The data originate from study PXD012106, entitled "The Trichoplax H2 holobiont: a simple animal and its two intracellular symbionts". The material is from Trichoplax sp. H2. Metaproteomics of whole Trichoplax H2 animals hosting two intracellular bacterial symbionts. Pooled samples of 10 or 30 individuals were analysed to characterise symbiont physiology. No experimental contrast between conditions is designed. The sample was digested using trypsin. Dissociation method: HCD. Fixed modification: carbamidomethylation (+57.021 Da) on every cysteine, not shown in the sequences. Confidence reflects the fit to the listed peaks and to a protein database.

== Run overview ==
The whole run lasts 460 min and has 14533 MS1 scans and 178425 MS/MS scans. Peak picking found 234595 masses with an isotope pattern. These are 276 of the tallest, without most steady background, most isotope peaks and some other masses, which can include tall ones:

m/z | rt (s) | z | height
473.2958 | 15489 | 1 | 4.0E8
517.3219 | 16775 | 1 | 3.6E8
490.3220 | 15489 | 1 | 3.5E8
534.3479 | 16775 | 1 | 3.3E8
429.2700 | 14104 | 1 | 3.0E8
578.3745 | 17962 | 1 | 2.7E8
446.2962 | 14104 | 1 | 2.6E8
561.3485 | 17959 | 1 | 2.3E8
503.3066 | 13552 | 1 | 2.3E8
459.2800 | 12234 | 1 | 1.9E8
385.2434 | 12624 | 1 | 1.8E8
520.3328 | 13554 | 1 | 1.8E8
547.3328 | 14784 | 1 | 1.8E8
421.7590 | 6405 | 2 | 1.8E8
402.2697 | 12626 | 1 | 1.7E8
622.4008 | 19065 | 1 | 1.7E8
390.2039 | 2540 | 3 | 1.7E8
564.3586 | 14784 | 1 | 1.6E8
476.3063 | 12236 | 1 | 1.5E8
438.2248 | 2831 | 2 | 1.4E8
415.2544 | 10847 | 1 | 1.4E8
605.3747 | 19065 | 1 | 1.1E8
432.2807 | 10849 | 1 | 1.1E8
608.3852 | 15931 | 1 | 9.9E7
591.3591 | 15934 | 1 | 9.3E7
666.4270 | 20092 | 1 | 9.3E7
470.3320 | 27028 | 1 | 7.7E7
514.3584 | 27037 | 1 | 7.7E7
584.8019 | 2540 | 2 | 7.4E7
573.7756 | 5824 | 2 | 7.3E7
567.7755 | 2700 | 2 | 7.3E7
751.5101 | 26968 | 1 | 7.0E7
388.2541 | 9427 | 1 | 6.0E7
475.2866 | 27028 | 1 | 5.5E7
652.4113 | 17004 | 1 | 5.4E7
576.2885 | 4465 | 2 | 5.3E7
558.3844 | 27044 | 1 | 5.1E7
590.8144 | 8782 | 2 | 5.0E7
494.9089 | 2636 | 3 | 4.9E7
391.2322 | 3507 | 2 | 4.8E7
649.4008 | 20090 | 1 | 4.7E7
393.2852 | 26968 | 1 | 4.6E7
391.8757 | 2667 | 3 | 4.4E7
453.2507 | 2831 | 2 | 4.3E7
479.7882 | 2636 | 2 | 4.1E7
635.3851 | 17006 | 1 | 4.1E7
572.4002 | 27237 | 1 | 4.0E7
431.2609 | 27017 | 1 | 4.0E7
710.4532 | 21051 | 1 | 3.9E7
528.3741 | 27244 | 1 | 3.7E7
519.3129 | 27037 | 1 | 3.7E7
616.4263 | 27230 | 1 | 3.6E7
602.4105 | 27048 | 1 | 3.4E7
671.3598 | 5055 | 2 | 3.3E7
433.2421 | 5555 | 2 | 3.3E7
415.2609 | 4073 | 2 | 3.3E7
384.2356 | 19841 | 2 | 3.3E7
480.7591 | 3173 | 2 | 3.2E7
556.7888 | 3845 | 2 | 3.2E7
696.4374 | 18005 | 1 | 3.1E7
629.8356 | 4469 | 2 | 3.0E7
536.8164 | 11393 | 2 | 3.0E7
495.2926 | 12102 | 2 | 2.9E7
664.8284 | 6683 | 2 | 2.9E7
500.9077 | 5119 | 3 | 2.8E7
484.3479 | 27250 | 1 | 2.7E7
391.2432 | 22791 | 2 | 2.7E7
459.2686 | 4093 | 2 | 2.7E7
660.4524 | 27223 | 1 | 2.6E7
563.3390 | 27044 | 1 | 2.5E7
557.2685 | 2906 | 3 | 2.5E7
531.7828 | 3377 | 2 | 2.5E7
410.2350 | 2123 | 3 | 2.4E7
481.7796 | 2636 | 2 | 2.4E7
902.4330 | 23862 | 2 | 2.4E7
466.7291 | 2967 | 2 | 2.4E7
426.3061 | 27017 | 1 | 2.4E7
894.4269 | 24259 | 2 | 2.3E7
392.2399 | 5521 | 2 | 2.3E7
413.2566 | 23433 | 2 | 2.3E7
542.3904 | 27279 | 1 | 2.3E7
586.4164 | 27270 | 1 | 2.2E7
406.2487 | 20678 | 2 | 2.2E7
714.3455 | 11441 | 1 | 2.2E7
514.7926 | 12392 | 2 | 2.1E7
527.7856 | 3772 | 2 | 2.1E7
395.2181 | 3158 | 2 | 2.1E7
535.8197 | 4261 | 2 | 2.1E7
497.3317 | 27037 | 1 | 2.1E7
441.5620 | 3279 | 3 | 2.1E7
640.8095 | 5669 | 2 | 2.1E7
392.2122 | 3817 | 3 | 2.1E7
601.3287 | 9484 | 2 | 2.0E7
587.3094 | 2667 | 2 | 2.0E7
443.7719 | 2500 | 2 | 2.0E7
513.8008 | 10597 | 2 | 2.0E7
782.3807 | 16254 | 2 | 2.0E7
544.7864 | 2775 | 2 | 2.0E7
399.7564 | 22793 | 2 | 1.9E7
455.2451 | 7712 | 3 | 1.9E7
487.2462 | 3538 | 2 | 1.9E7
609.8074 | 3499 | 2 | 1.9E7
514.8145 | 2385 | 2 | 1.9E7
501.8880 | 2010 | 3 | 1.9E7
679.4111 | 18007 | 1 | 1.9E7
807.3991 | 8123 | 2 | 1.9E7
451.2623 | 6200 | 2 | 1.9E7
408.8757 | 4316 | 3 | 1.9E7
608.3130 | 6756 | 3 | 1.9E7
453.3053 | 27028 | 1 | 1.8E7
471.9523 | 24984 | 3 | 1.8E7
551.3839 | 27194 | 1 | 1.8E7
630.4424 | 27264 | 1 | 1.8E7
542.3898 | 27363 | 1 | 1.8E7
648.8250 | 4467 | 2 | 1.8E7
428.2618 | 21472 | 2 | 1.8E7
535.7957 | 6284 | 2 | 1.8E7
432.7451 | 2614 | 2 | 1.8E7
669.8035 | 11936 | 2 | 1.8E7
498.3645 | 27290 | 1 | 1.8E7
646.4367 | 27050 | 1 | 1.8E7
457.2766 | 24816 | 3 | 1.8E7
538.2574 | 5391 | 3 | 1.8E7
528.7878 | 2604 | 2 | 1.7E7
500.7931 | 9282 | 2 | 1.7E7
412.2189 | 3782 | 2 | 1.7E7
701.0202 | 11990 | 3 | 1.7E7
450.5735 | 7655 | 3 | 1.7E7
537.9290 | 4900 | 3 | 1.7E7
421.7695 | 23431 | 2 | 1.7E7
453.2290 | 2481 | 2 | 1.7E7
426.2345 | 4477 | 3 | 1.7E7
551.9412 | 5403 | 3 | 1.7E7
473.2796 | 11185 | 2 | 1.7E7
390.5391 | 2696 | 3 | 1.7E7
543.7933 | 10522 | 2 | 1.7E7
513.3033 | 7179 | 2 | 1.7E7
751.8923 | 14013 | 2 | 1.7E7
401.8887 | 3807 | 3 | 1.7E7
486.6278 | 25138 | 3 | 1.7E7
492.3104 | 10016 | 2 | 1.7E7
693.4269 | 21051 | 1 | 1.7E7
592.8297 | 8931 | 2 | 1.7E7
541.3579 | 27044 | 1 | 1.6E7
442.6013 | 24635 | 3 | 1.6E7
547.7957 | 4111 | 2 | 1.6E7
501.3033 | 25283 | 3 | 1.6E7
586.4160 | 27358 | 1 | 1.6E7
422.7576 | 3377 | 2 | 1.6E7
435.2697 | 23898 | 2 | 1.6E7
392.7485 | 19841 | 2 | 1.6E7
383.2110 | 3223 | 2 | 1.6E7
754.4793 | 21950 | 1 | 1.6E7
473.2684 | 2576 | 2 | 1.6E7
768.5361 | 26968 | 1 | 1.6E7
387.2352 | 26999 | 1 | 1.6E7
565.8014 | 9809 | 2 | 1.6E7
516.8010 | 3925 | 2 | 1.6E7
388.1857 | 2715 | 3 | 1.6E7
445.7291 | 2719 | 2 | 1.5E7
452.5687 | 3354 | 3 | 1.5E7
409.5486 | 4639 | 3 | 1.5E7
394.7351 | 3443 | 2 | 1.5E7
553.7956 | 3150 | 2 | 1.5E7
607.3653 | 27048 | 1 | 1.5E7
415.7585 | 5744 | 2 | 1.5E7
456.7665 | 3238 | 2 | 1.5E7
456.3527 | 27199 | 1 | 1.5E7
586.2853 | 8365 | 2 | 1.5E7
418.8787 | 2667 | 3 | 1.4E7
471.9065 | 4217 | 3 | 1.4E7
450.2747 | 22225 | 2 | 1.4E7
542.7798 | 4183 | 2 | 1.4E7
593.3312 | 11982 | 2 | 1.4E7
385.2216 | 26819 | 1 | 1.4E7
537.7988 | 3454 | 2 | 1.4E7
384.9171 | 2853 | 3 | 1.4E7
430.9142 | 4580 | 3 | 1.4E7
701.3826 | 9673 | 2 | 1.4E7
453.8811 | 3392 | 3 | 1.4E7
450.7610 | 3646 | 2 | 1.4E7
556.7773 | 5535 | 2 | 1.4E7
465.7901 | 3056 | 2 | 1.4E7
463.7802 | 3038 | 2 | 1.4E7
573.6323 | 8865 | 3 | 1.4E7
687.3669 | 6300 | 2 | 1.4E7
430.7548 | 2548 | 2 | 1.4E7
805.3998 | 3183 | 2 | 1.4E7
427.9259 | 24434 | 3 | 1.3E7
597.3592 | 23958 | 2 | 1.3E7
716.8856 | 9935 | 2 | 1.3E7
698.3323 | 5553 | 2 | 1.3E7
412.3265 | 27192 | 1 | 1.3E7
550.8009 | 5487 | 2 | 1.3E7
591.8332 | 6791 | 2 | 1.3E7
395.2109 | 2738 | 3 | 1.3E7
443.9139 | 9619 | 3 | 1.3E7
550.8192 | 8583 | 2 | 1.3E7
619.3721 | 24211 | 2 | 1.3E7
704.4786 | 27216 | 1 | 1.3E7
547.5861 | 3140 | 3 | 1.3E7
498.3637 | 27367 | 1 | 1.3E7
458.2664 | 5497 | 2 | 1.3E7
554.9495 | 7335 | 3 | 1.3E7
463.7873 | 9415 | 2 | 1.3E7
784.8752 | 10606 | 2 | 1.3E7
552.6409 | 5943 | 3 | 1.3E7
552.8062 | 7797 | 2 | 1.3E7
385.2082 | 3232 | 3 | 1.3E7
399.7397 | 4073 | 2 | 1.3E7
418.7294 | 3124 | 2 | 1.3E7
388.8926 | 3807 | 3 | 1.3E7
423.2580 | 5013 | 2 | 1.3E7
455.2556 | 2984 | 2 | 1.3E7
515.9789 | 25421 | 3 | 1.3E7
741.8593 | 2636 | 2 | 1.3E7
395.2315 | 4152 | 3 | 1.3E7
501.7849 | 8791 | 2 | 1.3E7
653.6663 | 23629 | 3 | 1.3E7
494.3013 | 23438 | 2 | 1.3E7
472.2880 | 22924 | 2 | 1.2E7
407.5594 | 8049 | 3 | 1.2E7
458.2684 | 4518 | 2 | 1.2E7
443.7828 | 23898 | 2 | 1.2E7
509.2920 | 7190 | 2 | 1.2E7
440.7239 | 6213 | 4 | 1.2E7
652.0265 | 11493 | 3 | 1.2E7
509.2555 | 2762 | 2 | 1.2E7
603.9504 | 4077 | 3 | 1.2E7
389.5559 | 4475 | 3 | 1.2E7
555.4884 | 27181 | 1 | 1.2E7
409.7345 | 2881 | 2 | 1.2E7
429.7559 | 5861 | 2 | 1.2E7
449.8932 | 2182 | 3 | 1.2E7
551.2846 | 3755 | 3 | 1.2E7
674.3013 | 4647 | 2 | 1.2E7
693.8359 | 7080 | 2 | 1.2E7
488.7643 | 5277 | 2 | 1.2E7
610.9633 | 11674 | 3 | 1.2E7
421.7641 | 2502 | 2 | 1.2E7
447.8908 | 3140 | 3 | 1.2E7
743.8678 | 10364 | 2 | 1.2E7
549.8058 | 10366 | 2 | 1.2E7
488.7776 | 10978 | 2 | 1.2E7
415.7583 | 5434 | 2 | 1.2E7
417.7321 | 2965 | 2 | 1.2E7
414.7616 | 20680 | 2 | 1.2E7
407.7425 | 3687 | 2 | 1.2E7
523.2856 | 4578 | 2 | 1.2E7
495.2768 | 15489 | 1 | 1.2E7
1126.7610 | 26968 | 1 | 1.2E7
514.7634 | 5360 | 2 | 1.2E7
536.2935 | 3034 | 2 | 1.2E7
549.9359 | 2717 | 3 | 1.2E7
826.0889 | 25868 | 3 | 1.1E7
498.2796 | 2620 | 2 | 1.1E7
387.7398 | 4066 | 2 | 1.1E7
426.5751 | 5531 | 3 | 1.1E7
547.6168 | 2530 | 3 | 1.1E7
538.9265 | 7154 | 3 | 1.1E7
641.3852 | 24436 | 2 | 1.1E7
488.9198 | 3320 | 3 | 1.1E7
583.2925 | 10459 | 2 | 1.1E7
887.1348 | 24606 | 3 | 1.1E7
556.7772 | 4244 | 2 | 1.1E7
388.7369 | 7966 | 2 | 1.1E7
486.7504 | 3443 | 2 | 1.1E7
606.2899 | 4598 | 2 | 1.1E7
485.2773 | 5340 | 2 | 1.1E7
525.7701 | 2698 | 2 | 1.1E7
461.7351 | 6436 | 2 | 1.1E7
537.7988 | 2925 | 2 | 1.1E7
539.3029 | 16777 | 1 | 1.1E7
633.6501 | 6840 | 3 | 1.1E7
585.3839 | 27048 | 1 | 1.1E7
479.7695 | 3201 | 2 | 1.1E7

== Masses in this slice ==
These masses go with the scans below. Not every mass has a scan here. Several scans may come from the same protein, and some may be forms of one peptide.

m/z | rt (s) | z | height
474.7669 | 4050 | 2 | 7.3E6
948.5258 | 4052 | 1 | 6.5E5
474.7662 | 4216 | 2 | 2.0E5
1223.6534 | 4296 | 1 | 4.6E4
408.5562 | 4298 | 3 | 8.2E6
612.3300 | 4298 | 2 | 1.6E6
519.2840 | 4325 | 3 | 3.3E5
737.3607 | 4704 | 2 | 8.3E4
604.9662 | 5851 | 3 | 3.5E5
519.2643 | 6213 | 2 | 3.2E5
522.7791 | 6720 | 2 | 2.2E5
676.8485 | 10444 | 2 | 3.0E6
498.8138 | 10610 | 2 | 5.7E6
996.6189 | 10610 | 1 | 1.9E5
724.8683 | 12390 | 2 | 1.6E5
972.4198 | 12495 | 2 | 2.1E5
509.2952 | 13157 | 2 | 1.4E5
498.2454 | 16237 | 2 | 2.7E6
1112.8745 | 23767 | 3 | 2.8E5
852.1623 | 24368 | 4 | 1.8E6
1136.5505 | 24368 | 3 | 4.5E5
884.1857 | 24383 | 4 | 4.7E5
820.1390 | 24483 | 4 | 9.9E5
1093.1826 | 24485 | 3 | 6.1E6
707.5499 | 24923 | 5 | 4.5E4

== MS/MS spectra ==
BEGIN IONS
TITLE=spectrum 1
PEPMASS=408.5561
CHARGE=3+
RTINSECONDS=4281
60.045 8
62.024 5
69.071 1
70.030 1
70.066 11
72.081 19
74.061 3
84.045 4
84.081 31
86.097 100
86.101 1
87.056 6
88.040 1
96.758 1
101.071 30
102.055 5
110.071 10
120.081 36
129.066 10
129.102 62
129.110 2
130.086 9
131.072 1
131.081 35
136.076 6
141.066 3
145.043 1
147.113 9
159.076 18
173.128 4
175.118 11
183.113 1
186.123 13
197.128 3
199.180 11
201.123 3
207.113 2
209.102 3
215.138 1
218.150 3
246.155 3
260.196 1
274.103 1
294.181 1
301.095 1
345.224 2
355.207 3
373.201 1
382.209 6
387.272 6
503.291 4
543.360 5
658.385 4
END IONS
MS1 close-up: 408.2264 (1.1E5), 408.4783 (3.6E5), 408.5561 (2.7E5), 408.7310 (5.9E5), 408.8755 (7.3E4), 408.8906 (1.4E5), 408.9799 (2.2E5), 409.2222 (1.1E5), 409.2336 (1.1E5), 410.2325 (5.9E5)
Annotation:
| m/z | ion |
|---|---|
| 70.07 | imm. P |
| 72.08 | imm. V |
| 74.06 | imm. T |
| 84.08 | imm. K-NH3 |
| 101.07 | a2 |
| 120.08 | imm. F |
| 129.07 | b2 |
| 136.08 | imm. Y |
| 175.12 | y1 |
| 246.16 | y2 |
| 345.22 | y3 |
| 373.20 | y7-H2O²⁺ |
| 382.21 | y7²⁺ |
| 503.29 | y5 |
Match: GAFGKPYGTVAR 0.98
Source protein: Ribosomal protein L10e/L16 domain-containing protein (TRIADDRAFT_63086, B3RMZ0, Trichoplax adhaerens)
Apparently also in the isolation window: SADGVLVR (2+, m/z 408.73): b2 159.08, b3 274.10, y3 387.27, y5 543.36, y6 658.39

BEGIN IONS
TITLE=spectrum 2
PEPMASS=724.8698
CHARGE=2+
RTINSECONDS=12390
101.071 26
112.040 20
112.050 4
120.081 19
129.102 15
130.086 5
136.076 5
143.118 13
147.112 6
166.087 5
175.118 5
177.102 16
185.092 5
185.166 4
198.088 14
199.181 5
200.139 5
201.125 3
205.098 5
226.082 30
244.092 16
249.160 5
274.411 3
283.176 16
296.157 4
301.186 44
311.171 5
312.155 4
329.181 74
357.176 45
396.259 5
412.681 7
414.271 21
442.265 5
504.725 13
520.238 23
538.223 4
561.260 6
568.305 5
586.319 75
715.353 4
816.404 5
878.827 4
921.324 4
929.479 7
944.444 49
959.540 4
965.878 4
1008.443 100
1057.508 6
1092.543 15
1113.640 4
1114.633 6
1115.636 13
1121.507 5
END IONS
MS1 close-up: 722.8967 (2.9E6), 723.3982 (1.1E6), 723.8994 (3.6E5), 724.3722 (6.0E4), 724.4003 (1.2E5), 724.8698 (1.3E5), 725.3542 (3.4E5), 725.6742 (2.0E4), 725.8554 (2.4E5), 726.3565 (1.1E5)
Annotation:
| m/z | ion |
|---|---|
| 129.10 | y1-H2O |
| 130.09 | y1-NH3 |
| 136.08 | imm. Y |
| 147.11 | y1 |
| 226.08 | b2-H2O |
| 244.09 | b2 |
| 296.16 | PPT internal |
| 329.18 | a3 |
| 357.18 | b3 |
| 520.24 | b4 |
| 568.31 | y6-H2O |
| 586.32 | y6 |
| 715.35 | y7 |
| 816.40 | y8 |
| 929.48 | y9 |
| 1057.51 | b9 |
| 1092.54 | y10 |
Match: (+42.01)-SNIYITEPPTSGK 0.99
Source protein: Spliceosome-associated protein CWC27 homolog (TRIADDRAFT_27830, B3S110, Trichoplax adhaerens)

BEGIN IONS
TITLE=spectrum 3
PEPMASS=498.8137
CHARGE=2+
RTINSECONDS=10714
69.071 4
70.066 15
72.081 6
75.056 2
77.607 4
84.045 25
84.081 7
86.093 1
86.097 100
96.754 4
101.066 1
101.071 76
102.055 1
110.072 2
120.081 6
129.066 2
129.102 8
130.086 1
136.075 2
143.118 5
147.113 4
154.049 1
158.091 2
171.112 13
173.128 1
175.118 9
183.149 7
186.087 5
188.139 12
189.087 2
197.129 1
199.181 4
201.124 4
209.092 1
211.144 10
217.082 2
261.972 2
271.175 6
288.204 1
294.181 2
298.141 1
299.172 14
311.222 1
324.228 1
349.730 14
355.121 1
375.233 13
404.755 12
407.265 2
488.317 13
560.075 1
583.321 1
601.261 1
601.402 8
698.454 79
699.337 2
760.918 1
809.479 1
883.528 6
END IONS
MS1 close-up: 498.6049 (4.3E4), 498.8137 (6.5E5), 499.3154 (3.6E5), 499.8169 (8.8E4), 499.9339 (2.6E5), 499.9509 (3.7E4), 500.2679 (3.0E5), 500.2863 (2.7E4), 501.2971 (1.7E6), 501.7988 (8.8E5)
Annotation:
| m/z | ion |
|---|---|
| 70.07 | imm. P |
| 84.05 | imm. Q-NH3 |
| 86.10 | imm. L/I |
| 101.07 | imm. Q |
| 143.12 | a2 |
| 158.09 | y1-NH3 |
| 171.11 | b2 |
| 173.13 | IS-CO internal |
| 175.12 | y1 |
| 183.15 | PL-CO internal |
| 186.09 | GQ internal |
| 201.12 | IS internal |
| 211.14 | PL internal |
| 271.18 | a3 |
| 288.20 | y2 |
| 299.17 | b3 |
| 324.23 | PLI internal |
| 349.73 | y6²⁺ |
| 375.23 | y3 |
| 404.76 | y7-H2O²⁺ |
| 488.32 | y4 |
| 601.40 | y5 |
| 698.45 | y6 |
| 809.48 | y7-NH3 |
| 883.53 | y8 |
Match: IGQPLISIR 0.99
Source protein: Ribosomal protein L10e/L16 domain-containing protein (TRIADDRAFT_63086, B3RMZ0, Trichoplax adhaerens)

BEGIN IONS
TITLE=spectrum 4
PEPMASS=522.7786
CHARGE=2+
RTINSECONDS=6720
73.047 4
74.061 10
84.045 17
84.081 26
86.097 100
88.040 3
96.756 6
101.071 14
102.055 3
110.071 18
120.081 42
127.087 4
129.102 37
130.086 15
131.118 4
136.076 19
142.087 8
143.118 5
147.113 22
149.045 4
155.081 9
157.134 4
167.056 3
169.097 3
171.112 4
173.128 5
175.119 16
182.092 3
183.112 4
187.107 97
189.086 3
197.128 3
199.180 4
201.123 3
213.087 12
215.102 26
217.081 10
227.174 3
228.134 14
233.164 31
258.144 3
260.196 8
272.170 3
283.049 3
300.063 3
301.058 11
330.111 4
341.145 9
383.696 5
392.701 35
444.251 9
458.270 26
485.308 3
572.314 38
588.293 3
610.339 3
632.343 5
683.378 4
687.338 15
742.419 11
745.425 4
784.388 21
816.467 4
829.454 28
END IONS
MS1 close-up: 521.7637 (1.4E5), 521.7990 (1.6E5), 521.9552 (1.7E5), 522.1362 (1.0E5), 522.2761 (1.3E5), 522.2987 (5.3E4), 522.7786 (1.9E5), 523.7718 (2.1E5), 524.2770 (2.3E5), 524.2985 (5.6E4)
Annotation:
| m/z | ion |
|---|---|
| 74.06 | imm. T |
| 86.10 | imm. L/I |
| 88.04 | imm. D |
| 120.08 | imm. F |
| 175.12 | y1 |
| 233.16 | a2 |
| 272.17 | y2 |
| 341.15 | PDGA internal |
| 383.70 | y8-H2O²⁺ |
| 392.70 | y8²⁺ |
| 444.25 | y4 |
| 572.31 | y6 |
| 687.34 | y7 |
| 784.39 | y8 |
Match: FLPDGAATPR 0.99
Source protein: Echinoderm microtubule-associated protein-like 6 (TRIADDRAFT_51163, B3SCP1, Trichoplax adhaerens)

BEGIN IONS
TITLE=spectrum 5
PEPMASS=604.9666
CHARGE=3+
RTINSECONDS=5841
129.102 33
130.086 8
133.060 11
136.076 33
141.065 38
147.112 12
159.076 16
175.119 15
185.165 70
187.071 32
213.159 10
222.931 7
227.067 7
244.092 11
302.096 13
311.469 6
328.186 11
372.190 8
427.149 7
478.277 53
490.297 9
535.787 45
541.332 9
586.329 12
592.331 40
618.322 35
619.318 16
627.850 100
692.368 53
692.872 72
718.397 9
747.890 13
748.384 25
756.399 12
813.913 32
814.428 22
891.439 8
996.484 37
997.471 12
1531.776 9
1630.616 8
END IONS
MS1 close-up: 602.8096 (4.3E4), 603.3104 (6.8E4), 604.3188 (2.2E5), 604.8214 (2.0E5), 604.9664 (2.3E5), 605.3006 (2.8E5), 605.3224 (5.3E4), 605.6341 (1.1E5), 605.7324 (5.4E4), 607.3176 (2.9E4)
Annotation:
| m/z | ion |
|---|---|
| 159.08 | a2 |
| 175.12 | y1 |
| 187.07 | b2 |
| 244.09 | DQ internal |
| 302.10 | b3 |
| 328.19 | IDV internal |
| 478.28 | y8²⁺ |
| 535.79 | y9²⁺ |
| 586.33 | y5 |
| 592.33 | y10²⁺ |
| 627.85 | y11²⁺ |
| 692.37 | y12²⁺ |
| 692.87 | y12²⁺+i |
| 747.89 | y13-NH3²⁺ |
| 756.40 | y13²⁺ |
| 813.91 | y14²⁺ |
Match: ADDQEAIDVNRPQVSR 0.99
Source protein: Echinoderm microtubule-associated protein-like 6 (TRIADDRAFT_51163, B3SCP1, Trichoplax adhaerens)

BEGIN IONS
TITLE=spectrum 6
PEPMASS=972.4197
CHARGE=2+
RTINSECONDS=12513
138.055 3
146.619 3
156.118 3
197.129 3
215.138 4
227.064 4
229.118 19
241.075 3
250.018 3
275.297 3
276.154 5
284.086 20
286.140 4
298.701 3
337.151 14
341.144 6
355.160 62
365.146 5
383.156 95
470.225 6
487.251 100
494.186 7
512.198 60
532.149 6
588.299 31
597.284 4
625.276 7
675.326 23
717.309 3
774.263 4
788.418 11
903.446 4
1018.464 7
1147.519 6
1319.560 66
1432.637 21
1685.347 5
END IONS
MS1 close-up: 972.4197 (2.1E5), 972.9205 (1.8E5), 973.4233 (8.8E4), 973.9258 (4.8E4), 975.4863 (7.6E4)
Annotation: none made
Match: unidentified

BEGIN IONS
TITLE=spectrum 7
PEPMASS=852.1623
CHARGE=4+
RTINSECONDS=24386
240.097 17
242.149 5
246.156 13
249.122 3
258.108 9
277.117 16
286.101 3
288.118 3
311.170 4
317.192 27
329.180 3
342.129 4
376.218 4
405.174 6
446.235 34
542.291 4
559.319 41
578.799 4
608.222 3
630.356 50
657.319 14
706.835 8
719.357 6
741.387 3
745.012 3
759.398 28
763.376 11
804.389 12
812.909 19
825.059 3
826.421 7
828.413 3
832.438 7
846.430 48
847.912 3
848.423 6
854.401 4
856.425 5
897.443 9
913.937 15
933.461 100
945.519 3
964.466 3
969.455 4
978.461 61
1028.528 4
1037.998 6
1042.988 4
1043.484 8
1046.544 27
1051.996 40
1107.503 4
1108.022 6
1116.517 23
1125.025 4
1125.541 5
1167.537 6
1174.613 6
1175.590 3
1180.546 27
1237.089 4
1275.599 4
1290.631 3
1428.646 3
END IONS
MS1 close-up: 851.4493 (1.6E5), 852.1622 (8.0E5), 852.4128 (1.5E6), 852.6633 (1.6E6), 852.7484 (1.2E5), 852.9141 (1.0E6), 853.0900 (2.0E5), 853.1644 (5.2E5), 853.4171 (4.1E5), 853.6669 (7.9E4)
Annotation:
| m/z | ion |
|---|---|
| 240.10 | EQ-H2O internal |
| 242.15 | QL internal |
| 246.16 | y2 |
| 249.12 | EF-CO internal |
| 258.11 | EQ internal |
| 277.12 | EF internal |
| 288.12 | SEA internal |
| 311.17 | QLS-H2O internal |
| 317.19 | y3 |
| 329.18 | QLS internal |
| 405.17 | FEQ internal |
| 446.24 | y4 |
| 542.29 | b5 |
| 559.32 | y5 |
| 578.80 | y11-H2O²⁺ |
| 630.36 | y6 |
| 657.32 | b6 |
| 706.84 | b12²⁺ |
| 741.39 | y7-H2O |
| 759.40 | y7 |
| 763.38 | b13²⁺ |
| 804.39 | b7 |
| 812.91 | b14²⁺ |
| 825.06 | b21³⁺ |
| 828.41 | y8-H2O |
| 846.43 | y8 |
| 856.43 | b15²⁺ |
| 913.94 | b16²⁺ |
| 933.46 | y9 |
| 969.46 | b17-H2O²⁺ |
| 978.46 | b17²⁺ |
| 1028.53 | y10-H2O |
| 1042.99 | b18-H2O²⁺ |
| 1043.48 | b18-NH3²⁺ |
| 1046.54 | y10 |
| 1052.00 | b18²⁺ |
| 1107.50 | b19-H2O²⁺ |
| 1116.52 | b19²⁺ |
| 1174.61 | y11 |
| 1180.55 | b20²⁺ |
| 1237.09 | b21²⁺ |
| 1275.60 | b11 |
Match: KANVEDFPTCIHLVSDEFEQLSSEALEAAR 0.99
Source protein: Ribosomal protein L10e/L16 domain-containing protein (TRIADDRAFT_63086, B3RMZ0, Trichoplax adhaerens)

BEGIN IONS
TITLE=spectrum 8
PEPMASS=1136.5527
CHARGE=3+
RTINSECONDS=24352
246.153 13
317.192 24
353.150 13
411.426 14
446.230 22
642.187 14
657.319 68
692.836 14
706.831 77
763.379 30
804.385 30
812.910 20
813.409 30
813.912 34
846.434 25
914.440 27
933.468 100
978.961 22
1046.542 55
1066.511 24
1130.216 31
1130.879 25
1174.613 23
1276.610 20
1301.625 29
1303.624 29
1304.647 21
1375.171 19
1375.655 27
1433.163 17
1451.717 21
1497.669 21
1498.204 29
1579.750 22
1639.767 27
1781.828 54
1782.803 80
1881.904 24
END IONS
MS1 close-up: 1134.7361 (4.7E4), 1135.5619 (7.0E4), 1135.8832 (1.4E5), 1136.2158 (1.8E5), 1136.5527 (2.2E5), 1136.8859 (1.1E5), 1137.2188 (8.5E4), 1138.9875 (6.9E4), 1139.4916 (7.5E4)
Annotation:
| m/z | ion |
|---|---|
| 246.15 | y2 |
| 317.19 | y3 |
| 446.23 | y4 |
| 657.32 | b6 |
| 706.83 | b12²⁺ |
| 763.38 | b13²⁺ |
| 804.39 | b7 |
| 812.91 | b14²⁺ |
| 813.41 | b14²⁺+i |
| 813.91 | b14²⁺+2i |
| 846.43 | y8 |
| 933.47 | y9 |
| 1046.54 | y10 |
| 1130.22 | parent-NH3³⁺ |
| 1174.61 | y11 |
| 1301.63 | y23²⁺ |
| 1303.62 | y12 |
| 1375.17 | y24²⁺ |
| 1579.75 | y14 |
| 1781.83 | y16 |
Match: KANVEDFPTCIHLVSDEFEQLSSEALEAAR picked at isotope +2 0.85
Source protein: Ribosomal protein L10e/L16 domain-containing protein (TRIADDRAFT_63086, B3RMZ0, Trichoplax adhaerens)

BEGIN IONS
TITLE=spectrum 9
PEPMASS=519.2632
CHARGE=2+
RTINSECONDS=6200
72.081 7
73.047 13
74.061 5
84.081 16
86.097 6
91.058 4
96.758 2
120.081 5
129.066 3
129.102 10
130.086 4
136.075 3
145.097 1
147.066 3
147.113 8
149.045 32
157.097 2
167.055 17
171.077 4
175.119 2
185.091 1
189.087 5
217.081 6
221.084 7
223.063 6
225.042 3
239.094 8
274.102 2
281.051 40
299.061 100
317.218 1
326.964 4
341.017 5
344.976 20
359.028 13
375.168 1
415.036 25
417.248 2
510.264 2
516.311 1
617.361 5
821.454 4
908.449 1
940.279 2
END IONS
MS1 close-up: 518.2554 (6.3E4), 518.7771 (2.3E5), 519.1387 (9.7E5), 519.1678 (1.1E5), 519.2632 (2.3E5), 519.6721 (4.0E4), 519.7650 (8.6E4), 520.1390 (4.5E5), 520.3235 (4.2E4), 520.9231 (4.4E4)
Annotation:
| m/z | ion |
|---|---|
| 72.08 | imm. V |
| 74.06 | a1 |
| 84.08 | imm. K-NH3 |
| 120.08 | imm. F |
| 129.10 | y1-H2O |
| 130.09 | y1-NH3 |
| 147.11 | y1 |
| 189.09 | a2 |
| 217.08 | b2 |
| 274.10 | b3 |
| 417.25 | y4 |
| 510.26 | parent-H2O²⁺ |
| 516.31 | y5 |
| 617.36 | y6 |
| 821.45 | y8 |
Match: TDGFTVNGVK 0.90
Source protein: Profilin (TRIADDRAFT_51402, B3RIX2, Trichoplax adhaerens)

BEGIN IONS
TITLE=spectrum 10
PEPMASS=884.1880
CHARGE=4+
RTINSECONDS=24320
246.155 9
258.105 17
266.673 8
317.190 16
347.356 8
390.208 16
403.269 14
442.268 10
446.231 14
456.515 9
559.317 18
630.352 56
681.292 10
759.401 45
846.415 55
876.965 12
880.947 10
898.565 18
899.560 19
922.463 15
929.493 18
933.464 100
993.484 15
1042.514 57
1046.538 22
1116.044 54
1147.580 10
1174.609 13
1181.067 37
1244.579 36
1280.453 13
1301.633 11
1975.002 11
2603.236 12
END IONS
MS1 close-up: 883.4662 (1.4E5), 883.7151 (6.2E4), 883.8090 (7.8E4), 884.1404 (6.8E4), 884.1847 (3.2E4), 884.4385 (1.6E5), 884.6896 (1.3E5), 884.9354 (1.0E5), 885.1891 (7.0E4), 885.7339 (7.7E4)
Compared with scan 7, the neutral mass is about 128.10 Da heavier. Recurring here: scan 7's y4, y5, y6, y7, y8, y9, y10 and y11. Shifted by that mass, divided by the ion's charge: scan 7's b14²⁺ to 876.97 (b15²⁺ here), b17²⁺ to 1042.51 (b18²⁺ here), b18²⁺ to 1116.04 (b19²⁺ here), b20²⁺ to 1244.58 (b21²⁺ here).
Annotation:
| m/z | ion |
|---|---|
| 246.16 | y2 |
| 258.11 | EQ internal |
| 317.19 | y3 |
| 446.23 | y4 |
| 559.32 | y5 |
| 630.35 | y6 |
| 759.40 | y7 |
| 846.42 | y8 |
| 876.97 | b15²⁺ |
| 933.46 | y9 |
| 1042.51 | b18²⁺ |
| 1046.54 | y10 |
| 1116.04 | b19²⁺ |
| 1174.61 | y11 |
| 1244.58 | b21²⁺ |
| 1301.63 | y23²⁺ |
Match: KKANVEDFPTCIHLVSDEFEQLSSEALEAAR 0.90
Source protein: Ribosomal protein L10e/L16 domain-containing protein (TRIADDRAFT_63086, B3RMZ0, Trichoplax adhaerens)

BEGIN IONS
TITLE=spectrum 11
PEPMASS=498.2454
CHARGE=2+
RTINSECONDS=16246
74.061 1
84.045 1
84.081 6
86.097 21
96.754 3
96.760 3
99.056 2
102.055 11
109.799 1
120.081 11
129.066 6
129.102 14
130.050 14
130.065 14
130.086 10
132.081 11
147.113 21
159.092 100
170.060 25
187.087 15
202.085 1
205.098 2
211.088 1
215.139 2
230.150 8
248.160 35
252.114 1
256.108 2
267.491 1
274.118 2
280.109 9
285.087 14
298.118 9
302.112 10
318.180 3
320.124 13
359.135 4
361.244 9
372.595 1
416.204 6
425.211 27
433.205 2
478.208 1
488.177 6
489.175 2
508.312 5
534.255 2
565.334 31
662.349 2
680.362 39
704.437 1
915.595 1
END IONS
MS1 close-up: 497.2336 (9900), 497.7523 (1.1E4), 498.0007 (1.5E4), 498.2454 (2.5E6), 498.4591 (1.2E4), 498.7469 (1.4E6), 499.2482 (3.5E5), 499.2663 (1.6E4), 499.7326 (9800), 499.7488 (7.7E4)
Annotation:
| m/z | ion |
|---|---|
| 74.06 | imm. T |
| 84.08 | imm. K-NH3 |
| 86.10 | imm. L/I |
| 102.06 | a1 |
| 120.08 | imm. F |
| 129.10 | y1-H2O |
| 130.05 | b1 |
| 130.09 | y1-NH3 |
| 147.11 | y1 |
| 159.09 | imm. W |
| 205.10 | GF internal |
| 215.14 | IT internal |
| 230.15 | y2-H2O |
| 248.16 | y2 |
| 274.12 | WD-CO internal |
| 298.12 | b2-H2O |
| 302.11 | WD internal |
| 318.18 | GFI internal |
| 320.12 | DGF internal |
| 359.14 | WDG internal |
| 361.24 | y3 |
| 425.21 | y7-NH3²⁺ |
| 433.21 | DGFI internal |
| 488.18 | b4 |
| 508.31 | y4 |
| 565.33 | y5 |
| 662.35 | y6-H2O |
| 680.36 | y6 |
Match: (+42.01)-SWDGFITK 0.99
Source protein: Profilin (TRIADDRAFT_51402, B3RIX2, Trichoplax adhaerens)

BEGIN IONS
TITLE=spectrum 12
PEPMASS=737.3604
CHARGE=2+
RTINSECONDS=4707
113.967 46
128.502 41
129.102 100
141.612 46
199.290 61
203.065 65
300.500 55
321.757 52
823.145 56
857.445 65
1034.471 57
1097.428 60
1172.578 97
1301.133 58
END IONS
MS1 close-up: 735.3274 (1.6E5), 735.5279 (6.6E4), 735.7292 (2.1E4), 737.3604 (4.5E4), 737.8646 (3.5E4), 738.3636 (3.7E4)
Annotation:
| m/z | ion |
|---|---|
| 129.10 | y1-H2O |
| 203.07 | b2 |
| 857.45 | y8 |
| 1172.58 | y11 |
Match: SDVTDVNASHLTSK 0.60
Source protein: Echinoderm microtubule-associated protein-like 6 (TRIADDRAFT_51163, B3SCP1, Trichoplax adhaerens), if the peptide is right

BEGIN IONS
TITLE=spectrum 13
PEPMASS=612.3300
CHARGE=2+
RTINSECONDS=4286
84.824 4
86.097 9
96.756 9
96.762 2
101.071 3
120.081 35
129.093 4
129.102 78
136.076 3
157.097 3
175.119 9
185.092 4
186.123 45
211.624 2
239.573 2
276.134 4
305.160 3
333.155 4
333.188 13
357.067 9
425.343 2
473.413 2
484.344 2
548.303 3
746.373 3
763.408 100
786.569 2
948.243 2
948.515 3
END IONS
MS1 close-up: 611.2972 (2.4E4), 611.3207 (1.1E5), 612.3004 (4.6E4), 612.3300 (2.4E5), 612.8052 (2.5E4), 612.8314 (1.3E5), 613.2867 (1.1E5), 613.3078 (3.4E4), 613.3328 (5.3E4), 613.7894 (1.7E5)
Annotation:
| m/z | ion |
|---|---|
| 101.07 | a2 |
| 120.08 | imm. F |
| 136.08 | imm. Y |
| 175.12 | y1 |
| 186.12 | GK internal |
| 276.13 | b3 |
| 305.16 | a4 |
| 333.16 | b4 |
| 548.30 | y10²⁺ |
| 763.41 | y7 |
Match: GAFGKPYGTVAR 0.90
Source protein: Ribosomal protein L10e/L16 domain-containing protein (TRIADDRAFT_63086, B3RMZ0, Trichoplax adhaerens)

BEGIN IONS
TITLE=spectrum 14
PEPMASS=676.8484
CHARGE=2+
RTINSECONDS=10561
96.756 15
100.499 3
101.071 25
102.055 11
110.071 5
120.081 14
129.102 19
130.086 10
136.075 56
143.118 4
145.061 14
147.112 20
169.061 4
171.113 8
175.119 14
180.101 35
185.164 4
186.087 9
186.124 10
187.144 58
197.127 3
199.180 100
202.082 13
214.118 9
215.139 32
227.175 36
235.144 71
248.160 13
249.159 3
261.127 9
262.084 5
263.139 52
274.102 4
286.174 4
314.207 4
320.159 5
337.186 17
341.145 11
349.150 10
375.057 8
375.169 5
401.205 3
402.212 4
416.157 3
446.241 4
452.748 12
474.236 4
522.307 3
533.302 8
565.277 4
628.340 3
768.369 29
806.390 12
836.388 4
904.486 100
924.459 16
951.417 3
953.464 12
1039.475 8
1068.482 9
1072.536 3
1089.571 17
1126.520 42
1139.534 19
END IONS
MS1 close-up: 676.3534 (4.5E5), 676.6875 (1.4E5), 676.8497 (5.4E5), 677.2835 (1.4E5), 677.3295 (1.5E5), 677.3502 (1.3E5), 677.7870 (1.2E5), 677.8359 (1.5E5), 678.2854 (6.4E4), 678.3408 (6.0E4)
Annotation:
| m/z | ion |
|---|---|
| 101.07 | imm. Q |
| 129.10 | y1-H2O |
| 130.09 | y1-NH3 |
| 136.08 | imm. Y |
| 147.11 | y1 |
| 199.18 | a2 |
| 214.12 | GVG internal |
| 227.18 | b2 |
| 314.21 | b3 |
| 768.37 | y6 |
| 924.46 | y8 |
| 1126.52 | y10 |
Match: LLSDGVGCQYLK 0.90
Source protein: Ribosomal protein L10e/L16 domain-containing protein (TRIADDRAFT_63086, B3RMZ0, Trichoplax adhaerens)
Apparently also in the isolation window: TLADFSADSSAIR (2+, m/z 677.33): y1 175.12, b2 215.14, b3 286.17, b4 401.21, y5 533.30, y9 953.46, y11 1139.53

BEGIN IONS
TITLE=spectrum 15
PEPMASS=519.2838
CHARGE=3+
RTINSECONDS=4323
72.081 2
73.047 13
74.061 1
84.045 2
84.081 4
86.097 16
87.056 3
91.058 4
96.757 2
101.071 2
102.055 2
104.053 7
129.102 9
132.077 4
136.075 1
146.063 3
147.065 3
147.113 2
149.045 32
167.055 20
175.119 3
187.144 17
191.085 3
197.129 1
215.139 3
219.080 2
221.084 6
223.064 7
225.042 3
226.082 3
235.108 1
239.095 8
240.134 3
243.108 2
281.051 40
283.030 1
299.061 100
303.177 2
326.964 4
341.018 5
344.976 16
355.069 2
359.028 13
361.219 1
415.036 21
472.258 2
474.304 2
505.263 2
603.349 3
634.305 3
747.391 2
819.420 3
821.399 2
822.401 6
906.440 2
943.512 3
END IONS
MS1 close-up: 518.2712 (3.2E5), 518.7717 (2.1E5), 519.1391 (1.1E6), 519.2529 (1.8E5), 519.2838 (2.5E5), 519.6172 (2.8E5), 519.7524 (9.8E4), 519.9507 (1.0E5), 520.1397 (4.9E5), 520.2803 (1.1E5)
Annotation:
| m/z | ion |
|---|---|
| 72.08 | imm. V |
| 74.06 | y1²⁺ |
| 84.05 | imm. E-H2O |
| 84.08 | imm. K-NH3 |
| 86.10 | imm. L/I |
| 87.06 | a1 |
| 101.07 | imm. Q |
| 102.06 | imm. E |
| 129.10 | y1-H2O |
| 147.11 | y1 |
| 226.08 | b2-NH3 |
| 243.11 | b2 |
| 472.26 | y8²⁺ |
| 505.26 | y4 |
| 634.31 | y5 |
| 747.39 | y6 |
| 943.51 | y8 |
Match: NQIEKPVIETQEK 0.90
Source protein: Spliceosome-associated protein CWC27 homolog (TRIADDRAFT_27830, B3S110, Trichoplax adhaerens)
Apparently also in the isolation window: MSSEEIVSR (2+, m/z 519.25): y1 175.12, b2 219.08, y3 361.22, y4 474.30, y5 603.35, y7 819.42

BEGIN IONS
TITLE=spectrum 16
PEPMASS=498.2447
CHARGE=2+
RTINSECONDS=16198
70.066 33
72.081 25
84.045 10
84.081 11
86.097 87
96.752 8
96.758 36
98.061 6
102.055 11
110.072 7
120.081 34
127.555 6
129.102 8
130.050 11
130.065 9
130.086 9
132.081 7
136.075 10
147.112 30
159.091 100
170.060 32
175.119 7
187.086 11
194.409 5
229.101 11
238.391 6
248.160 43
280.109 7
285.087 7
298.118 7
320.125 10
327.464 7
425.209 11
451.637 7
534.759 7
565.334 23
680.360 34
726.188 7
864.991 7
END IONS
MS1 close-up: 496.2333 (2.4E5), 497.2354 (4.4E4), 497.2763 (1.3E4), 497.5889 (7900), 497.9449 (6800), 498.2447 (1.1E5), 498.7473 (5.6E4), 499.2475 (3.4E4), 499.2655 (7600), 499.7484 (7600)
Same precursor as scan 11. Shared peaks include scan 11's b1, y1, y2, y5 and y6.
Annotation:
| m/z | ion |
|---|---|
| 84.08 | imm. K-NH3 |
| 86.10 | imm. L/I |
| 102.06 | a1 |
| 120.08 | imm. F |
| 129.10 | y1-H2O |
| 130.05 | b1 |
| 130.09 | y1-NH3 |
| 147.11 | y1 |
| 159.09 | imm. W |
| 248.16 | y2 |
| 298.12 | b2-H2O |
| 320.13 | DGF internal |
| 425.21 | y7-NH3²⁺ |
| 565.33 | y5 |
| 680.36 | y6 |
Match: (+42.01)-SWDGFITK 0.99
Source protein: Profilin (TRIADDRAFT_51402, B3RIX2, Trichoplax adhaerens)

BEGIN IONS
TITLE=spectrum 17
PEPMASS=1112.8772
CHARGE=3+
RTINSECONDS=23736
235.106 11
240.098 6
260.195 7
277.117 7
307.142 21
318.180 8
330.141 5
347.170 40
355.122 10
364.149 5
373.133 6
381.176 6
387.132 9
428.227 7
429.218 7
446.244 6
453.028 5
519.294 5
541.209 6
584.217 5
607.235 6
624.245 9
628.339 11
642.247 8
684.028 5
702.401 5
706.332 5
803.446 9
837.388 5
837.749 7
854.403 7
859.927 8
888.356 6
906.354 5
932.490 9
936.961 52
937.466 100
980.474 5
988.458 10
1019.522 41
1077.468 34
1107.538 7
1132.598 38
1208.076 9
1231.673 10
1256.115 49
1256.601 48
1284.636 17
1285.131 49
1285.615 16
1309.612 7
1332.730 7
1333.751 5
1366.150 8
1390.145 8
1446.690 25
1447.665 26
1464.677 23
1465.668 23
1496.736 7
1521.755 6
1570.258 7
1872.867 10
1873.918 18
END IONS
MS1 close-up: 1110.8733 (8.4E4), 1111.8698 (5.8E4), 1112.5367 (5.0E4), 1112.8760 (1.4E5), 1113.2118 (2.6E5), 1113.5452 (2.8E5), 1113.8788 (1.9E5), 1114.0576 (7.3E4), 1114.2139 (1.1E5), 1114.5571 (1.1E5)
Annotation:
| m/z | ion |
|---|---|
| 260.20 | y2 |
| 318.18 | AFV internal |
| 330.14 | b3-NH3 |
| 347.17 | b3 |
| 387.13 | PCE internal |
| 428.23 | b4-H2O |
| 541.21 | PGPCE internal |
| 702.40 | y6 |
| 803.45 | y7 |
| 859.93 | y15²⁺ |
| 932.49 | y8 |
| 936.96 | y17²⁺ |
| 937.47 | y17²⁺+i |
| 1019.52 | y9 |
| 1132.60 | y10 |
| 1231.67 | y11 |
| 1332.73 | y12 |
| 1446.69 | b13-H2O |
| 1447.67 | b13-NH3 |
| 1464.68 | b13 |
| 1465.67 | b13+i |
Match: QAFVLGTYTHSMQPGPCETVISETAEELIK 0.90
Source protein: Profilin (TRIADDRAFT_51402, B3RIX2, Trichoplax adhaerens)
Apparently also in the isolation window: SFEQDYGPPEIVTELGYVVHPCEGDLVCK (3+, m/z 1113.18): b2 235.11, y2 307.14, b3 364.15, y4 519.29, b5 607.24, y9 1077.47

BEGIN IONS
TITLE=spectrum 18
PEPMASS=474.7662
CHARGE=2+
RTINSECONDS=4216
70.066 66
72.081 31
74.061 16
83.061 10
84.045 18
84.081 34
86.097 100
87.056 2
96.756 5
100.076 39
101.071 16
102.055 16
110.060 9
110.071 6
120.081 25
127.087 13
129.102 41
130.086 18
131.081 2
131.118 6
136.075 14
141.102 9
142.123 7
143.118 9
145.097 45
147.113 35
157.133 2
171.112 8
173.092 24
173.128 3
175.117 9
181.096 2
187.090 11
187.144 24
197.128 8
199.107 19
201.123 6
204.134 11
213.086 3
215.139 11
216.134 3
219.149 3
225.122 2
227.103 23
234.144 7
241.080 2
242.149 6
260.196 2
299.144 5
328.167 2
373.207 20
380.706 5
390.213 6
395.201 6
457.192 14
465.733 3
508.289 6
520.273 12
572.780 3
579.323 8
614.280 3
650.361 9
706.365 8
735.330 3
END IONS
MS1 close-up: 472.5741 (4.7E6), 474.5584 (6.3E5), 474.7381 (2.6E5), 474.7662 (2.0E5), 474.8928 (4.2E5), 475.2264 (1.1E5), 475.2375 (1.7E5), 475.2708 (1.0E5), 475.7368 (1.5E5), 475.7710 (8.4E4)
Annotation:
| m/z | ion |
|---|---|
| 72.08 | imm. V |
| 84.05 | imm. Q-NH3 |
| 86.10 | imm. L/I |
| 101.07 | imm. Q |
| 136.08 | imm. Y |
| 143.12 | a2 |
| 171.11 | b2 |
| 175.12 | y1 |
| 395.20 | y3 |
| 508.29 | y4 |
| 579.32 | y5 |
| 650.36 | y6 |
Match: VAQAAIYGR 0.99
Source protein: Profilin (TRIADDRAFT_51402, B3RIX2, Trichoplax adhaerens)

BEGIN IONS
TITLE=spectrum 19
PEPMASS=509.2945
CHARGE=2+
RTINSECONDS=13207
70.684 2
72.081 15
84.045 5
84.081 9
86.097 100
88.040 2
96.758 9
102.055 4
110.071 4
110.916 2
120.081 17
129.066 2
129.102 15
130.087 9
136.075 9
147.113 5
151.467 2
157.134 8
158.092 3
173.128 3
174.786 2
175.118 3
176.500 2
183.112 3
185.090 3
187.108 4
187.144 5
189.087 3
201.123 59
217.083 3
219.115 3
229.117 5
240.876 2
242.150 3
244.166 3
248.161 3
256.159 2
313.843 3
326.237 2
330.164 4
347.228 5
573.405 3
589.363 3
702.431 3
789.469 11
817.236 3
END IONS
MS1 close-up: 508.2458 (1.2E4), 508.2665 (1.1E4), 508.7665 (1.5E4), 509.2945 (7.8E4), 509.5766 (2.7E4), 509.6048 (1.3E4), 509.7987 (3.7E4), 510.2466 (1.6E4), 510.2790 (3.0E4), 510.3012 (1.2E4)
Annotation:
| m/z | ion |
|---|---|
| 72.08 | imm. V |
| 84.05 | imm. E-H2O |
| 84.08 | imm. K-NH3 |
| 86.10 | imm. L/I |
| 88.04 | a1 |
| 102.06 | imm. E |
| 129.10 | y1-H2O |
| 130.09 | y1-NH3 |
| 147.11 | y1 |
| 189.09 | SE-CO internal |
| 201.12 | a2 |
| 217.08 | SE internal |
| 229.12 | b2 |
| 248.16 | y2 |
| 330.16 | LSE internal |
| 347.23 | y3 |
| 702.43 | y6 |
| 789.47 | y7 |
Match: DLSEILVTK 0.99
Source protein: Echinoderm microtubule-associated protein-like 6 (TRIADDRAFT_51163, B3SCP1, Trichoplax adhaerens)

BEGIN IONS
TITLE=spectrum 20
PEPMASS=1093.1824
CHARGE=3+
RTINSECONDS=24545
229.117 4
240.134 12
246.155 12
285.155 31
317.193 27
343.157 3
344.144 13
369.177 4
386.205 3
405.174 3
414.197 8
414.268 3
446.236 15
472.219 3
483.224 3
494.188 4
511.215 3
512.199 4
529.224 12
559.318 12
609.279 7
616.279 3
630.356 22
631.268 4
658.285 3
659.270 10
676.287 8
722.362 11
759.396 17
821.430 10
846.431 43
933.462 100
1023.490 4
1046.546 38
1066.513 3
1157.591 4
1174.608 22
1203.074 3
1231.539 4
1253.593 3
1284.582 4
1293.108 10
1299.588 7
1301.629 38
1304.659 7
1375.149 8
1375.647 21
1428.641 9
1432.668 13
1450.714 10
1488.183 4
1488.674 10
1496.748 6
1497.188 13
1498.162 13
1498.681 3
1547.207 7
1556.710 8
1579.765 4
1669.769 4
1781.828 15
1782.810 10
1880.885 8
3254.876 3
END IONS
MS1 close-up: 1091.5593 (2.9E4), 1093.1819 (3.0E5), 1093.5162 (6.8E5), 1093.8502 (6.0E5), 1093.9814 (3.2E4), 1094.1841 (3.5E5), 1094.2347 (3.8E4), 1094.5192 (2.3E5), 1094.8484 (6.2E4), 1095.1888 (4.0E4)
Against scan 7, the neutral mass is about 128.09 Da lighter. Recurring here: scan 7's y4, y5, y6, y7, y8, y9, y10 and y11. Moved by the same mass: that scan's b5 to 414.20 (b4 here), b6 to 529.22 (b5 here), b7 to 676.29 (b6 here).
Annotation:
| m/z | ion |
|---|---|
| 229.12 | VE internal |
| 246.16 | y2 |
| 285.16 | b3 |
| 317.19 | y3 |
| 344.14 | VED internal |
| 386.21 | a4 |
| 405.17 | FEQ internal |
| 414.20 | b4 |
| 446.24 | y4 |
| 472.22 | PTCI internal |
| 511.22 | b5-H2O |
| 512.20 | b5-NH3 |
| 529.22 | b5 |
| 559.32 | y5 |
| 609.28 | PTCIH internal |
| 630.36 | y6 |
| 658.29 | b6-H2O |
| 659.27 | b6-NH3 |
| 676.29 | b6 |
| 722.36 | PTCIHL internal |
| 759.40 | y7 |
| 846.43 | y8 |
| 933.46 | y9 |
| 1046.55 | y10 |
| 1157.59 | y11-NH3 |
| 1174.61 | y11 |
| 1284.58 | b11 |
| 1293.11 | y23-NH3²⁺ |
| 1301.63 | y23²⁺ |
| 1375.15 | y24²⁺ |
| 1375.65 | y24²⁺+i |
| 1432.67 | y25²⁺ |
| 1450.71 | y13 |
| 1488.18 | y26-H2O²⁺ |
| 1488.67 | y26-NH3²⁺ |
| 1497.19 | y26²⁺ |
| 1579.77 | y14 |
| 1781.83 | y16 |
| 1880.89 | y17 |
Match: ANVEDFPTCIHLVSDEFEQLSSEALEAAR 0.99
Source protein: Ribosomal protein L10e/L16 domain-containing protein (TRIADDRAFT_63086, B3RMZ0, Trichoplax adhaerens)

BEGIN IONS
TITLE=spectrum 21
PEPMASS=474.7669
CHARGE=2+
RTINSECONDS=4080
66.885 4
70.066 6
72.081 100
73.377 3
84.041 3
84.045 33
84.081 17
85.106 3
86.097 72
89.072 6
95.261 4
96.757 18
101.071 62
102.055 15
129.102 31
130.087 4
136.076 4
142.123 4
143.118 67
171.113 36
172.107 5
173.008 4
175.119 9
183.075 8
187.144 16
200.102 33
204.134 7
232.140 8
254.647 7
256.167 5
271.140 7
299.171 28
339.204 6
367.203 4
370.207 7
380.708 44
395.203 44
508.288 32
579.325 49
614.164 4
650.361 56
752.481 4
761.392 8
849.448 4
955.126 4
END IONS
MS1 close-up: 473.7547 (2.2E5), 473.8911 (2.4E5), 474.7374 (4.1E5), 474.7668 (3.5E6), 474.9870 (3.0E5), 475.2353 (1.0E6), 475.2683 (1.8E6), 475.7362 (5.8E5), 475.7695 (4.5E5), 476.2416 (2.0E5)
Same precursor as scan 18, but 2 min earlier. The peaks in common include scan 18's b2, y1, y3, y4, y5 and y6.
Annotation:
| m/z | ion |
|---|---|
| 72.08 | imm. V |
| 84.05 | imm. Q-NH3 |
| 86.10 | imm. L/I |
| 101.07 | imm. Q |
| 136.08 | imm. Y |
| 143.12 | a2 |
| 171.11 | b2 |
| 172.11 | AQ-CO internal |
| 175.12 | y1 |
| 200.10 | AQ internal |
| 232.14 | y2 |
| 254.65 | y4²⁺ |
| 256.17 | AAI internal |
| 271.14 | AQA internal |
| 299.17 | b3 |
| 370.21 | b4 |
| 395.20 | y3 |
| 508.29 | y4 |
| 579.33 | y5 |
| 650.36 | y6 |
| 761.39 | y7-NH3 |
| 849.45 | y8 |
Match: VAQAAIYGR 0.99
Source protein: Profilin (TRIADDRAFT_51402, B3RIX2, Trichoplax adhaerens)

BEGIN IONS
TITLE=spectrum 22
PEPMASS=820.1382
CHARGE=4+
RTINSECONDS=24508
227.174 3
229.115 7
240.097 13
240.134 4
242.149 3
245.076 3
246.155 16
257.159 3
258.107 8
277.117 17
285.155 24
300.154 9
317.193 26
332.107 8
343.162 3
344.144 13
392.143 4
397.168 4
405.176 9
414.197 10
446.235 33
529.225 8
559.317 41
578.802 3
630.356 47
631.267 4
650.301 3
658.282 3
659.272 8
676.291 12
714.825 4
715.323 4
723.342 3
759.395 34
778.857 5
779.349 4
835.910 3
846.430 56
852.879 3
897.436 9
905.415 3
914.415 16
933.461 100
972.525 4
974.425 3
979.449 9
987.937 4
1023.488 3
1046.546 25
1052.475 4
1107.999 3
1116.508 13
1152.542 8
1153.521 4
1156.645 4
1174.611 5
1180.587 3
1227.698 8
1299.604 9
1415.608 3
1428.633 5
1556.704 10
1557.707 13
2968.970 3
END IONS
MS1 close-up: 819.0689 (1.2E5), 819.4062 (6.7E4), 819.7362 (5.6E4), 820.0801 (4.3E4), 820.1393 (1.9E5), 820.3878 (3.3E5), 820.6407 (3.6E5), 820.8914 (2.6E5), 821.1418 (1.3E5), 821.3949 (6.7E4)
The same neutral mass as scan 20, in a different charge state. The peaks in common include that scan's y4, y5, y6, y7, y8, y9, y10 and y11.
Annotation:
| m/z | ion |
|---|---|
| 240.10 | EQ-H2O internal |
| 242.15 | QL internal |
| 245.08 | ED internal |
| 246.16 | y2 |
| 257.16 | a3 |
| 258.11 | EQ internal |
| 277.12 | EF internal |
| 285.16 | b3 |
| 317.19 | y3 |
| 332.11 | SDE internal |
| 343.16 | NVE internal |
| 344.14 | VED internal |
| 392.14 | EDF internal |
| 397.17 | b4-NH3 |
| 405.18 | FEQ internal |
| 414.20 | b4 |
| 446.24 | y4 |
| 529.23 | b5 |
| 559.32 | y5 |
| 578.80 | y11-H2O²⁺ |
| 630.36 | y6 |
| 658.28 | b6-H2O |
| 659.27 | b6-NH3 |
| 676.29 | b6 |
| 759.40 | y7 |
| 846.43 | y8 |
| 905.42 | b16-H2O²⁺ |
| 914.42 | b16²⁺ |
| 933.46 | y9 |
| 987.94 | b17²⁺ |
| 1046.55 | y10 |
| 1052.48 | b18²⁺ |
| 1108.00 | b19-NH3²⁺ |
| 1116.51 | b19²⁺ |
| 1174.61 | y11 |
Match: ANVEDFPTCIHLVSDEFEQLSSEALEAAR 0.99
Source protein: Ribosomal protein L10e/L16 domain-containing protein (TRIADDRAFT_63086, B3RMZ0, Trichoplax adhaerens)

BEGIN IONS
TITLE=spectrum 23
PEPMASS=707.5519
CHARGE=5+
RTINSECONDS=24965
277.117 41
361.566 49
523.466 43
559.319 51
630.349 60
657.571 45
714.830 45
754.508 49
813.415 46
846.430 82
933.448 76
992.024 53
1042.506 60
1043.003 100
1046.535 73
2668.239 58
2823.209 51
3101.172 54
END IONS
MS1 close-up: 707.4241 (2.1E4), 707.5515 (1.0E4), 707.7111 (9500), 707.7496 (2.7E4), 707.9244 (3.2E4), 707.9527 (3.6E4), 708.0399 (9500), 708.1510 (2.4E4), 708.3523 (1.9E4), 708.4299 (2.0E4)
Same neutral mass as scan 10, at another charge, but 11 min later. Recurring here: scan 10's b18²⁺, y5, y6, y8, y9 and y10.
Annotation:
| m/z | ion |
|---|---|
| 559.32 | y5 |
| 630.35 | y6 |
| 846.43 | y8 |
| 933.45 | y9 |
| 1042.51 | b18²⁺ |
| 1043.00 | b18²⁺+i |
| 1046.54 | y10 |
Match: KKANVEDFPTCIHLVSDEFEQLSSEALEAAR 0.60
Source protein: Ribosomal protein L10e/L16 domain-containing protein (TRIADDRAFT_63086, B3RMZ0, Trichoplax adhaerens), if the peptide is right

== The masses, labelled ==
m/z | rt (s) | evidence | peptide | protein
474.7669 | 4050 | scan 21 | VAQAAIYGR | Profilin (B3RIX2)
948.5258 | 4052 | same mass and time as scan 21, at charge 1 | VAQAAIYGR | Profilin (B3RIX2)
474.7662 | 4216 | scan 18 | VAQAAIYGR | Profilin (B3RIX2)
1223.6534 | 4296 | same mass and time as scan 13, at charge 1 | GAFGKPYGTVAR | Ribosomal protein L10e/L16 domain-containing protein (B3RMZ0)
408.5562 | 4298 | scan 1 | GAFGKPYGTVAR | Ribosomal protein L10e/L16 domain-containing protein (B3RMZ0)
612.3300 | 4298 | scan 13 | GAFGKPYGTVAR | Ribosomal protein L10e/L16 domain-containing protein (B3RMZ0)
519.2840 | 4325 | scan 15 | NQIEKPVIETQEK | Spliceosome-associated protein CWC27 homolog (B3S110)
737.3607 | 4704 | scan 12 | SDVTDVNASHLTSK (uncertain) | Echinoderm microtubule-associated protein-like 6 (B3SCP1), if the peptide is right
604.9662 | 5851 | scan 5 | ADDQEAIDVNRPQVSR | Echinoderm microtubule-associated protein-like 6 (B3SCP1)
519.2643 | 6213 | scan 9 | TDGFTVNGVK | Profilin (B3RIX2)
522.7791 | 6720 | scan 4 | FLPDGAATPR | Echinoderm microtubule-associated protein-like 6 (B3SCP1)
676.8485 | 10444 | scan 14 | LLSDGVGCQYLK | Ribosomal protein L10e/L16 domain-containing protein (B3RMZ0)
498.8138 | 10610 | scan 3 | IGQPLISIR | Ribosomal protein L10e/L16 domain-containing protein (B3RMZ0)
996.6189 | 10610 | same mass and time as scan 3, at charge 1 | IGQPLISIR | Ribosomal protein L10e/L16 domain-containing protein (B3RMZ0)
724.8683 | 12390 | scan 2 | (+42.01)-SNIYITEPPTSGK | Spliceosome-associated protein CWC27 homolog (B3S110)
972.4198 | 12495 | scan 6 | unassigned | -
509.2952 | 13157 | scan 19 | DLSEILVTK | Echinoderm microtubule-associated protein-like 6 (B3SCP1)
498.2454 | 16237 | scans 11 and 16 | (+42.01)-SWDGFITK | Profilin (B3RIX2)
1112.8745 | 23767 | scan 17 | QAFVLGTYTHSMQPGPCETVISETAEELIK | Profilin (B3RIX2)
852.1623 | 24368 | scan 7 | KANVEDFPTCIHLVSDEFEQLSSEALEAAR | Ribosomal protein L10e/L16 domain-containing protein (B3RMZ0)
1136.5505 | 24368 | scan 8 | KANVEDFPTCIHLVSDEFEQLSSEALEAAR picked at isotope +2 | Ribosomal protein L10e/L16 domain-containing protein (B3RMZ0)
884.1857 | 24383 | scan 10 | KKANVEDFPTCIHLVSDEFEQLSSEALEAAR | Ribosomal protein L10e/L16 domain-containing protein (B3RMZ0)
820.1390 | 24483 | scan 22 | ANVEDFPTCIHLVSDEFEQLSSEALEAAR | Ribosomal protein L10e/L16 domain-containing protein (B3RMZ0)
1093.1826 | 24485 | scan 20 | ANVEDFPTCIHLVSDEFEQLSSEALEAAR | Ribosomal protein L10e/L16 domain-containing protein (B3RMZ0)
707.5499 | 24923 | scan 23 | KKANVEDFPTCIHLVSDEFEQLSSEALEAAR (uncertain) | Ribosomal protein L10e/L16 domain-containing protein (B3RMZ0), if the peptide is right

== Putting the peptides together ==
- Scans 1, 3, 7, 8, 10, 13, 14, 20 and 22: 6 peptides of Ribosomal protein L10e/L16 domain-containing protein (TRIADDRAFT_63086, B3RMZ0, Trichoplax adhaerens). These scans cover residues 39-69, 117-128, 131-139 and 190-201 of its 214 residues. Scan 23 may belong here too.
- Scans 2 and 15: 2 peptides of Spliceosome-associated protein CWC27 homolog (TRIADDRAFT_27830, B3S110, Trichoplax adhaerens). These scans cover residues 2-14 and 280-292 of its 442 residues.
- Scans 4, 5 and 19: 3 peptides of Echinoderm microtubule-associated protein-like 6 (TRIADDRAFT_51163, B3SCP1, Trichoplax adhaerens). These scans cover residues 397-405, 593-602 and 1330-1345 of its 1976 residues. Scan 12 may belong here too.
- Scans 9, 11, 16, 17, 18 and 21: 4 peptides of Profilin (TRIADDRAFT_51402, B3RIX2, Trichoplax adhaerens). These scans cover residues 2-9, 16-24, 57-66 and 96-125 of its 128 residues.